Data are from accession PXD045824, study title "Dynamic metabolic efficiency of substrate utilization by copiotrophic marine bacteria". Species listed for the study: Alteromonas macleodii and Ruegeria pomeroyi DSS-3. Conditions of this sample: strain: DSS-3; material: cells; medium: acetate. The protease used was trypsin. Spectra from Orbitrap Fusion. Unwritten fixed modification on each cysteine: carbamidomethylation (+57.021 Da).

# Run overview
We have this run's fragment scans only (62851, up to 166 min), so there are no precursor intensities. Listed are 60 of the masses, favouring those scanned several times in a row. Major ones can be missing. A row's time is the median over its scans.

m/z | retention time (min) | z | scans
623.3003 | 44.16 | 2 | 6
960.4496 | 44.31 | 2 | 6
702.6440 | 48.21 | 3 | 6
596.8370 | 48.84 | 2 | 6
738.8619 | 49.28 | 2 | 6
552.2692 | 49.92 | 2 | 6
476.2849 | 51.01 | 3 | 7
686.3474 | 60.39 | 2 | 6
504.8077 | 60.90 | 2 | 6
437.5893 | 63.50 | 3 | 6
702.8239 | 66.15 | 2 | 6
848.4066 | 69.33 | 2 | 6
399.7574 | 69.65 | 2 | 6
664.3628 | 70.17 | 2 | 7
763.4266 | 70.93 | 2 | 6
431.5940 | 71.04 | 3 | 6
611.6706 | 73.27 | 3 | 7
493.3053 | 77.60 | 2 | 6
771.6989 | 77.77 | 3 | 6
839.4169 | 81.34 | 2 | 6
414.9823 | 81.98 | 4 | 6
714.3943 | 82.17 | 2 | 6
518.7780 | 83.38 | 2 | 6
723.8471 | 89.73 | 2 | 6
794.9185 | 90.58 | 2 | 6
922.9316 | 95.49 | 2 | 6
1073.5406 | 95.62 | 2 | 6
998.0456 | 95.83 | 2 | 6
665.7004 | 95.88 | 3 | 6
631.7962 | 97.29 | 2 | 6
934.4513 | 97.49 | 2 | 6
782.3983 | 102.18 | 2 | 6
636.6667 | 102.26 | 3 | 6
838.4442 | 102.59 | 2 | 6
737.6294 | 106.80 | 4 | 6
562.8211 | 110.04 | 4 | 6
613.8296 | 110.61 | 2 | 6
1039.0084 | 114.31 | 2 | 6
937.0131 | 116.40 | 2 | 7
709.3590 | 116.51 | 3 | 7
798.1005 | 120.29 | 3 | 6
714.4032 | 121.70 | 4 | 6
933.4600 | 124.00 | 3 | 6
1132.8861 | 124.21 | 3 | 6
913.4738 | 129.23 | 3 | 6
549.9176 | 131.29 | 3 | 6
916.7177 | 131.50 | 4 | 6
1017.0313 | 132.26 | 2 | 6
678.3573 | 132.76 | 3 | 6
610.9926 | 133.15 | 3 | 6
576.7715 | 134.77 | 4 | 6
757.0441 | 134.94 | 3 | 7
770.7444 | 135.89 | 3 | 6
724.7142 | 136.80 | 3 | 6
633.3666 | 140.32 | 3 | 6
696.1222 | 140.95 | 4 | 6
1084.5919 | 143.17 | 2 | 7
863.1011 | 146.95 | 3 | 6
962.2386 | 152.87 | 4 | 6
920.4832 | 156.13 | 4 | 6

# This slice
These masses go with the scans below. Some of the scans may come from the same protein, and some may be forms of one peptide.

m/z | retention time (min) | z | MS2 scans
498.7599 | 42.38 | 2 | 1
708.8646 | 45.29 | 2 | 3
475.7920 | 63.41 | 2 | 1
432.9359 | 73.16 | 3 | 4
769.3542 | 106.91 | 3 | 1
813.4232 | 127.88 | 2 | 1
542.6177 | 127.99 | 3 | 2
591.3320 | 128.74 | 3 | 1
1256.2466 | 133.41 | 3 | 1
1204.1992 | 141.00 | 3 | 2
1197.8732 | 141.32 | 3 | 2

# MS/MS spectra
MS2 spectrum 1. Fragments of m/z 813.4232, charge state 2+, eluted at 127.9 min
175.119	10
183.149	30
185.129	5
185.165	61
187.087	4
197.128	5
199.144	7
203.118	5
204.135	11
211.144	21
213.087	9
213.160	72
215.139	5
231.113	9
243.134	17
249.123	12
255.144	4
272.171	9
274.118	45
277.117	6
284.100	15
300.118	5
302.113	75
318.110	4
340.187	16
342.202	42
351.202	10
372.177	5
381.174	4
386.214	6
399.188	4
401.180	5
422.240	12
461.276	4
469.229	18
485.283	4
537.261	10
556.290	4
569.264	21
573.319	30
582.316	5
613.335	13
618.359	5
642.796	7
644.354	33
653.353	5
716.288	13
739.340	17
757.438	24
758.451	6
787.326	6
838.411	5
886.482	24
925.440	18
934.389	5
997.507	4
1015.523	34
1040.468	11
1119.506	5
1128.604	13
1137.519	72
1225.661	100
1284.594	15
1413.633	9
Sequence: DWVPLEEIAPVMAR, 99%
Fragment matches: 175.119 = y1, 274.118 = a2, 284.100 = b2-H2O, 302.113 = b2, 340.187 = int. PLE, 372.177 = int. LEE, 401.180 = b3, 469.229 = int. PLEE, 556.290 = y5-NH3, 573.319 = y5, 582.316 = int. PLEEI, 613.335 = y11^2, 644.354 = y6, 653.353 = int. PLEEIA, 757.438 = y7, 886.482 = y8, 997.507 = y9-H2O, 1015.523 = y9, 1128.604 = y10, 1225.661 = y11

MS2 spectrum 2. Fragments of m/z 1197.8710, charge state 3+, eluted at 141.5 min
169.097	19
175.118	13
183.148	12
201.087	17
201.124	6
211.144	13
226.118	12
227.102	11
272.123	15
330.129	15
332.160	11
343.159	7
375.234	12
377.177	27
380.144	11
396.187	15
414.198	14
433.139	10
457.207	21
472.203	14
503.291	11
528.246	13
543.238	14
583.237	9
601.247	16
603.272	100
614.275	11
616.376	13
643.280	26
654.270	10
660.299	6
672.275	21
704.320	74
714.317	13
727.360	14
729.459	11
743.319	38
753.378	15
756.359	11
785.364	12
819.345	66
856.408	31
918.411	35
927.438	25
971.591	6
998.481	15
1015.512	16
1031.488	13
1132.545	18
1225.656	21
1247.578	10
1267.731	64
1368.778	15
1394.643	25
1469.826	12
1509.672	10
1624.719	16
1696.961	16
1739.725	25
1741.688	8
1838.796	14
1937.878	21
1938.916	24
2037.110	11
Sequence: EEAEAAAALAAPIMDADIVDDDFDTLVDTPESRD, 99%
Fragment matches: 169.097 = int. AP, 183.148 = int. PI-CO, 201.087 = int. EA, 211.144 = int. PI, 227.102 = int. PE, 272.123 = int. AEA, 330.129 = b3, 343.159 = int. AEAA, 377.177 = y3, 433.139 = int. MDAD, 457.207 = int. PIMD, 528.246 = int. PIMDA, 583.237 = b6-H2O, 601.247 = b6, 603.272 = y5, 654.270 = b7-H2O, 672.275 = b7, 704.320 = y6, 743.319 = b8, 819.345 = y7, 856.408 = b9, 918.411 = y8, 927.438 = b10, 998.481 = b11, 1031.488 = y9, 1132.545 = y10, 1247.578 = y11, 1394.643 = y12, 1509.672 = y13, 1624.719 = y14, 1739.725 = y15, 1838.796 = y16

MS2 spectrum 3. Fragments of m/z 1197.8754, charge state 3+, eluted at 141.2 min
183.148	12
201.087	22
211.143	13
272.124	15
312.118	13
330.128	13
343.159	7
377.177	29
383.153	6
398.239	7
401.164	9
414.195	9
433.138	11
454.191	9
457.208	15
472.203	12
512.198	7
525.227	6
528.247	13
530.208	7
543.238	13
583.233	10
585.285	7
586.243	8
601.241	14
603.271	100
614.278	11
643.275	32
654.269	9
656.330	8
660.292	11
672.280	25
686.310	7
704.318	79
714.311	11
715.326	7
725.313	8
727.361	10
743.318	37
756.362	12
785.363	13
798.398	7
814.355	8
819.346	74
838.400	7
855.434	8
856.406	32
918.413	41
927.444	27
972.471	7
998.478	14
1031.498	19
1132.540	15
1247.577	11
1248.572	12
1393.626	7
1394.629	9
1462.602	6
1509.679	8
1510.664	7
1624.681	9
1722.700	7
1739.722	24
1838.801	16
Same precursor as scan 2 and at about the same time. Shared peaks include that scan's y8, y9, y10, y11, y12, y13, y15 and y16.
Sequence: EEAEAAAALAAPIMDADIVDDDFDTLVDTPESRD, 95%
Fragment matches: 183.148 = int. PI-CO, 201.087 = int. EA, 211.143 = int. PI, 272.124 = int. AEA, 312.118 = b3-H2O, 330.128 = b3, 343.159 = int. AEAA, 377.177 = y3, 401.164 = int. EAEA, 433.138 = int. MDAD, 457.208 = int. PIMD, 512.198 = b5-H2O, 528.247 = int. PIMDA, 530.208 = b5, 583.233 = b6-H2O, 586.243 = y5-NH3, 601.241 = b6, 603.271 = y5, 643.275 = int. PIMDAD, 654.269 = b7-H2O, 672.280 = b7, 686.310 = y6-H2O, 704.318 = y6, 715.326 = a8, 725.313 = b8-H2O, 743.318 = b8, 819.346 = y7, 838.400 = b9-H2O, 856.406 = b9, 918.413 = y8, 927.444 = b10, 998.478 = b11, 1031.498 = y9, 1132.540 = y10, 1247.577 = y11, 1248.572 = y11 M+1, 1394.629 = y12, 1509.679 = y13, 1624.681 = y14, 1722.700 = y15-NH3, 1739.722 = y15, 1838.801 = y16

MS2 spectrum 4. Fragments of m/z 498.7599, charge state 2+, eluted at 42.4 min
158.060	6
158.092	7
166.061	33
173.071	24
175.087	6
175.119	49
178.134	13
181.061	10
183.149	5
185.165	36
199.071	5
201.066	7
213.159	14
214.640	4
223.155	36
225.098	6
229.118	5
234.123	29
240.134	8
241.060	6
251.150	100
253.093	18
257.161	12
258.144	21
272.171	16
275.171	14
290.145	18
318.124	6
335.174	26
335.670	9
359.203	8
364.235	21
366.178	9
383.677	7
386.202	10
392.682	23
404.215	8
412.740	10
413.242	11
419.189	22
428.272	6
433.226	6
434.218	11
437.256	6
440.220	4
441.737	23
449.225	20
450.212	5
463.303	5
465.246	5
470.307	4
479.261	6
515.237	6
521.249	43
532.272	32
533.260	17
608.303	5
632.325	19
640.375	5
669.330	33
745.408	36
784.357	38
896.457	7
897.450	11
Sequence: VLDHIEDR, 99%
Fragment matches: 158.092 = y1-NH3, 175.119 = y1, 185.165 = a2, 213.159 = b2, 290.145 = y2, 366.178 = int. LDH, 383.677 = y6-H2O^2, 392.682 = y6^2, 419.189 = y3, 440.220 = y7-H2O^2, 449.225 = y7^2, 465.246 = b4, 479.261 = int. LDHI, 532.272 = y4, 669.330 = y5, 784.357 = y6, 897.450 = y7
Apparently also in the isolation window: LHLVEEQK (2+, m/z 498.28): 251.150 = b2, 275.171 = y2, 364.235 = b3, 404.215 = y3, 463.303 = b4, 533.260 = y4, 632.325 = y5, 745.408 = y6

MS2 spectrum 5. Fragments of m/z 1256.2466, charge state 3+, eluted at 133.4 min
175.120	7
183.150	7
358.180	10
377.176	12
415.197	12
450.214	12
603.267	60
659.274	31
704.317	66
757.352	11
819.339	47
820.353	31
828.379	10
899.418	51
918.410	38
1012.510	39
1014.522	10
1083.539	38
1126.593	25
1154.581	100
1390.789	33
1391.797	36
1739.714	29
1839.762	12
Sequence: REEAEAAAALAAPIM(+15.99)DADIVDDDFDTLVDTPESRD with an M+3 precursor, 90%
Fragment matches: 358.180 = int. PIM(+15.99), 377.176 = y3, 415.197 = b3, 450.214 = b9^2, 603.267 = y5, 704.317 = y6, 757.352 = b7, 819.339 = y7, 828.379 = b8, 899.418 = b9, 918.410 = y8, 1012.510 = b10, 1083.539 = b11, 1154.581 = b12, 1739.714 = y15

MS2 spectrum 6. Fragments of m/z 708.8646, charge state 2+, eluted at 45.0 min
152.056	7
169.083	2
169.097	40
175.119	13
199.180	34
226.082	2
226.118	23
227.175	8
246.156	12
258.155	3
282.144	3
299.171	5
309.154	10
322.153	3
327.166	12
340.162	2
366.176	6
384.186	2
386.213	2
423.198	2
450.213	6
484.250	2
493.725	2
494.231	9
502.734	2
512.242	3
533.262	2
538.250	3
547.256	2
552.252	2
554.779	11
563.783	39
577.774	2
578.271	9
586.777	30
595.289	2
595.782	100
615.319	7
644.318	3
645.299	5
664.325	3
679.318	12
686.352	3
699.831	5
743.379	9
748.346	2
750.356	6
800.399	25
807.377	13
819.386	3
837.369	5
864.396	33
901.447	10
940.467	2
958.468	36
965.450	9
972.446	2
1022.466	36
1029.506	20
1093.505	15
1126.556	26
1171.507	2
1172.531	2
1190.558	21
Sequence: LIPAGTGGATQQM(+15.99)R, 99%
Fragment matches: 169.097 = int. PA, 175.119 = y1, 199.180 = a2, 226.118 = int. PAG, 227.175 = b2, 258.155 = y2-CH4SO, 322.153 = y2, 327.166 = int. PAGT, 384.186 = int. PAGTG, 386.213 = y3-CH4SO, 450.213 = y3, 502.734 = y10-H2O^2, 538.250 = y11-H2O^2, 547.256 = y11^2, 563.783 = y12-CH4SO^2, 578.271 = y4, 586.777 = y12-H2O^2, 595.782 = y12^2, 615.319 = y5-CH4SO, 679.318 = y5, 743.379 = y7-CH4SO, 750.356 = y6, 800.399 = y8-CH4SO, 807.377 = y7, 864.396 = y8, 901.447 = y9-CH4SO, 958.468 = y10-CH4SO, 965.450 = y9, 1022.466 = y10, 1029.506 = y11-CH4SO, 1093.505 = y11, 1126.556 = y12-CH4SO, 1190.558 = y12

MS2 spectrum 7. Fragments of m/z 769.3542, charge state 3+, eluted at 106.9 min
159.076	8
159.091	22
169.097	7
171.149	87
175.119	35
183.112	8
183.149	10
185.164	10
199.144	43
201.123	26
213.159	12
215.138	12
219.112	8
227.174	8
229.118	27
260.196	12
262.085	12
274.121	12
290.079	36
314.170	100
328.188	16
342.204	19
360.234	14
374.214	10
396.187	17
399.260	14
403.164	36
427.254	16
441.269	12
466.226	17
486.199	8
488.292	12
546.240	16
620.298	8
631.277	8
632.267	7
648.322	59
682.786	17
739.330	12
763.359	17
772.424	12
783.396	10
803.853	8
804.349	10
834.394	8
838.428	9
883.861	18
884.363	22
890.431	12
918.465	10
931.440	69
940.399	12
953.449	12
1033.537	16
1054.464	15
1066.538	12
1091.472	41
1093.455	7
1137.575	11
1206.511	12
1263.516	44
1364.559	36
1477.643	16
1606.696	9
Sequence: VVDLLCELTGDCPADCGAGKR, 99%
Fragment matches: 159.076 = int. TG, 169.097 = int. PA, 171.149 = a2, 175.119 = y1, 199.144 = b2, 201.123 = int. DL-CO, 215.138 = int. LT, 227.174 = int. LL, 229.118 = int. DL, 262.085 = int. CE-CO, 274.121 = int. LC, 290.079 = int. CE, 314.170 = b3, 328.188 = int. VDL, 342.204 = int. DLL, 360.234 = y3, 399.260 = a4, 403.164 = int. LCE, 427.254 = b4, 441.269 = int. VDLL, 466.226 = y9^2, 488.292 = y5, 546.240 = y10^2, 632.267 = y12^2, 648.322 = y6, 682.786 = y13^2, 739.330 = y14^2, 763.359 = y7, 803.853 = y15^2, 804.349 = y15^2 M+1, 834.394 = y8, 883.861 = y16^2, 884.363 = y16^2 M+1, 931.440 = y9, 940.399 = y17^2, 1054.464 = y19^2, 1091.472 = y10, 1206.511 = y11, 1263.516 = y12, 1364.559 = y13, 1477.643 = y14, 1606.696 = y15

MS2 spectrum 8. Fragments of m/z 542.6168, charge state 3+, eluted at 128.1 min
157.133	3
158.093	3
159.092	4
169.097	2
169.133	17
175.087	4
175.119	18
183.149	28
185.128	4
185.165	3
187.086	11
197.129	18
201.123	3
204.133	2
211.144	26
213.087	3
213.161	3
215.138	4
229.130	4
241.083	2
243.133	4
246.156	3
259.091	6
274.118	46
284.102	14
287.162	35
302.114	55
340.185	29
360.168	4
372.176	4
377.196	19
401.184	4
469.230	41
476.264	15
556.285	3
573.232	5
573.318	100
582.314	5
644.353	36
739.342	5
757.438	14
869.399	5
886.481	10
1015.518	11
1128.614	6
The same neutral mass as scan 1, at another charge and at about the same time. Recurring here: scan 1's b3, y1, y5, y6, y7, y8, y9 and y10.
Sequence: DWVPLEEIAPVMAR, 99%
Fragment matches: 157.133 = int. IA-CO, 158.093 = y1-NH3, 159.092 = immonium W, 169.097 = int. AP, 169.133 = int. VP-CO, 175.119 = y1, 183.149 = int. PL-CO, 185.128 = int. IA, 197.129 = int. VP, 211.144 = int. PL, 215.138 = int. LE-CO, 229.130 = y2-NH3, 241.083 = int. EE-H2O, 243.133 = int. LE, 246.156 = y2, 259.091 = int. EE, 274.118 = a2, 284.102 = b2-H2O, 287.162 = y5^2, 302.114 = b2, 340.185 = int. PLE, 360.168 = y3-NH3, 372.176 = int. LEE, 377.196 = y3, 401.184 = b3, 469.230 = int. PLEE, 476.264 = y4, 573.318 = y5, 582.314 = int. PLEEI, 644.353 = y6, 757.438 = y7, 869.399 = b7, 886.481 = y8, 1015.518 = y9, 1128.614 = y10

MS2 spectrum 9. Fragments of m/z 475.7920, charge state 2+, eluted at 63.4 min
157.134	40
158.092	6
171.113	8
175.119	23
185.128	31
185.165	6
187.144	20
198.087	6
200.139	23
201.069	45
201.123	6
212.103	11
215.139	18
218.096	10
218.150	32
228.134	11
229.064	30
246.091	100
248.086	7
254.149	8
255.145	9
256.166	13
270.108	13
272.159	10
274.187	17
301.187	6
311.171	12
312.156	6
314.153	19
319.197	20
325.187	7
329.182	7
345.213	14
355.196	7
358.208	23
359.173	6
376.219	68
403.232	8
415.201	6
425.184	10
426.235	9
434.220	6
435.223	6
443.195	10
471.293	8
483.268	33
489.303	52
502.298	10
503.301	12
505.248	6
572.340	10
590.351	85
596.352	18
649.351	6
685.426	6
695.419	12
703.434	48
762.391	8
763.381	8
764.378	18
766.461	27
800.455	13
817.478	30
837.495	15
Sequence: IAAVLPNPR, 99%
Fragment matches: 157.134 = a2, 158.092 = y1-NH3, 175.119 = y1, 185.128 = b2, 255.145 = y2-NH3, 256.166 = b3, 483.268 = y4, 596.352 = y5, 695.419 = y6, 766.461 = y7, 837.495 = y8
Apparently also in the isolation window: MNITIGTAK (2+, m/z 474.76): 218.150 = y2, 246.091 = b2, 319.197 = y3, 359.173 = b3, 376.219 = y4, 489.303 = y5, 590.351 = y6, 703.434 = y7, 817.478 = y8

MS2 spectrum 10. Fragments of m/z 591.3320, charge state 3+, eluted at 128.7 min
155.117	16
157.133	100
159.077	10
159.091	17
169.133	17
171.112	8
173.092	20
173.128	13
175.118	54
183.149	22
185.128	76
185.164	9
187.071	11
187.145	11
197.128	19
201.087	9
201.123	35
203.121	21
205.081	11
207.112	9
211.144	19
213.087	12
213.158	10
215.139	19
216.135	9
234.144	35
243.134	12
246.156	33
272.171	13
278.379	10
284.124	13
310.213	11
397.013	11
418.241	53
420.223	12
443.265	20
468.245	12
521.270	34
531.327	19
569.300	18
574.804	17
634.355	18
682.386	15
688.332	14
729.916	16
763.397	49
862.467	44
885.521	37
Sequence: ALETAITPLVELTWSK, 99%
Fragment matches: 157.133 = a2, 159.091 = immonium W, 173.092 = int. TA, 183.149 = int. PL-CO, 185.128 = b2, 185.164 = int. LV-CO, 187.145 = int. IT-CO, 197.128 = int. IT-H2O, 211.144 = int. PL, 213.158 = int. LV, 215.139 = int. IT, 216.135 = y2-H2O, 234.144 = y2, 243.134 = int. LE, 310.213 = int. PLV, 420.223 = y3, 468.245 = b5-H2O, 521.270 = y4, 634.355 = y5, 729.916 = y13^2, 763.397 = y6, 862.467 = y7

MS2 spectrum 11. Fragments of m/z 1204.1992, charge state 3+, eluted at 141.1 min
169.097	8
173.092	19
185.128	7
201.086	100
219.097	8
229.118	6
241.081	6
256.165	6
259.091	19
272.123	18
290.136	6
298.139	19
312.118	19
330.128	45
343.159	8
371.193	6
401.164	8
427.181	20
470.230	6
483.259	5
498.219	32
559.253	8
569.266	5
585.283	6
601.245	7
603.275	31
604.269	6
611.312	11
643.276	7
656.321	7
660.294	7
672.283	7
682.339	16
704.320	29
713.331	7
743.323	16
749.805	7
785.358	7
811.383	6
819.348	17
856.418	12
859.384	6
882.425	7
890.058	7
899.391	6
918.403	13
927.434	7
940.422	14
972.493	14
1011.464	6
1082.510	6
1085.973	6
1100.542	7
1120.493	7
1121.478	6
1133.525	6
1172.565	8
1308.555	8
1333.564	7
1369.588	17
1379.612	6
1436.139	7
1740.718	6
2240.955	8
Sequence: EEAEAAAALAAPIM(+15.99)DADIVDDDFDTLVDTPESRD with an M+3 precursor, 90%
Fragment matches: 241.081 = b2-H2O, 256.165 = int. AAL, 259.091 = b2, 272.123 = int. AEA, 312.118 = b3-H2O, 330.128 = b3, 343.159 = int. AEAA, 401.164 = int. EAEA, 601.245 = b6, 603.275 = y5, 672.283 = b7, 704.320 = y6, 743.323 = b8, 819.348 = y7, 856.418 = b9, 918.403 = y8, 927.434 = b10

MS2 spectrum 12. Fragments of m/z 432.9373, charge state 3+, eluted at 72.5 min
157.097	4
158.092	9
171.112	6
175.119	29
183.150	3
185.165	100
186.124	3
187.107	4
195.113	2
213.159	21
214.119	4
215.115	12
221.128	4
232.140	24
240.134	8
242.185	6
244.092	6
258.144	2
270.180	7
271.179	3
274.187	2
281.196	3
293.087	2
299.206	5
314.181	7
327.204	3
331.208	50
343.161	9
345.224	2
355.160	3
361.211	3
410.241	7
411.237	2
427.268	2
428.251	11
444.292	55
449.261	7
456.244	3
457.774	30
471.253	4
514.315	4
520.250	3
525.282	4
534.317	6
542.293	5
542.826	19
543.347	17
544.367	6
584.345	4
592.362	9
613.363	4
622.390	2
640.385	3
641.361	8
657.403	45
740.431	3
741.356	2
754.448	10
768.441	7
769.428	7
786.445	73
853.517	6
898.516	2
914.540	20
Sequence: LVGLKENVIVGR, 99%
Fragment matches: 157.097 = int. VG, 158.092 = y1-NH3, 171.112 = int. GL, 175.119 = y1, 185.165 = a2, 186.124 = int. NV-CO, 213.159 = b2, 214.119 = int. NV, 215.115 = y2-NH3, 232.140 = y2, 240.134 = int. KE-H2O, 242.185 = a3, 244.092 = int. EN, 258.144 = int. KE, 270.180 = b3, 299.206 = int. GLK, 314.181 = y3-NH3, 327.204 = int. NVI, 331.208 = y3, 343.161 = int. ENV, 428.251 = int. GLKE, 444.292 = y4, 449.261 = y8-NH3^2, 456.244 = int. ENVI, 457.774 = y8^2, 471.253 = int. KENV, 514.315 = y9^2, 534.317 = y10-NH3^2, 542.826 = y10^2, 592.362 = y11^2, 622.390 = b6-H2O, 657.403 = y6, 754.448 = b7, 768.441 = y7-H2O, 786.445 = y7, 853.517 = b8, 914.540 = y8

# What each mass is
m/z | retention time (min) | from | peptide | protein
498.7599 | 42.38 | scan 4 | VLDHIEDR | Lipoprotein (Q5LPB3)
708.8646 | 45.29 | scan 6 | LIPAGTGGATQQM(+15.99)R | rpoC
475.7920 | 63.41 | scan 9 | IAAVLPNPR | mtgA
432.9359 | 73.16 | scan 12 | LVGLKENVIVGR | rpoC
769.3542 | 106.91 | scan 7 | VVDLLCELTGDCPADCGAGKR | Lipoprotein (Q5LPB3)
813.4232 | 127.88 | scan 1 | DWVPLEEIAPVMAR | mtgA
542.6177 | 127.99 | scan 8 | DWVPLEEIAPVMAR | mtgA
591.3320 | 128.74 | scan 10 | ALETAITPLVELTWSK | mtgA
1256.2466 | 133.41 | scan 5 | REEAEAAAALAAPIM(+15.99)DADIVDDDFDTLVDTPESRD with an M+3 precursor | rpoC
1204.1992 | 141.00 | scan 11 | EEAEAAAALAAPIM(+15.99)DADIVDDDFDTLVDTPESRD with an M+3 precursor | rpoC
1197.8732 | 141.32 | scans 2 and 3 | EEAEAAAALAAPIMDADIVDDDFDTLVDTPESRD | rpoC

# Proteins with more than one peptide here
- Scans 1, 8, 9 and 10: 3 peptides of Biosynthetic peptidoglycan transglycosylase (mtgA, Q3V7J1). These scans cover residues 72-85, 141-156 and 199-207 of its 242 residues.
- Scans 2, 3, 5, 6, 11 and 12: 4 peptides of DNA-directed RNA polymerase subunit beta' (rpoC, Q5LMQ6). These scans cover residues 1339-1364 and 1379-1413 of its 1413 residues.
- Scans 4 and 7: 2 peptides of Lipoprotein (SPO2936, Q5LPB3). These scans cover residues 43-63 and 161-168 of its 186 residues.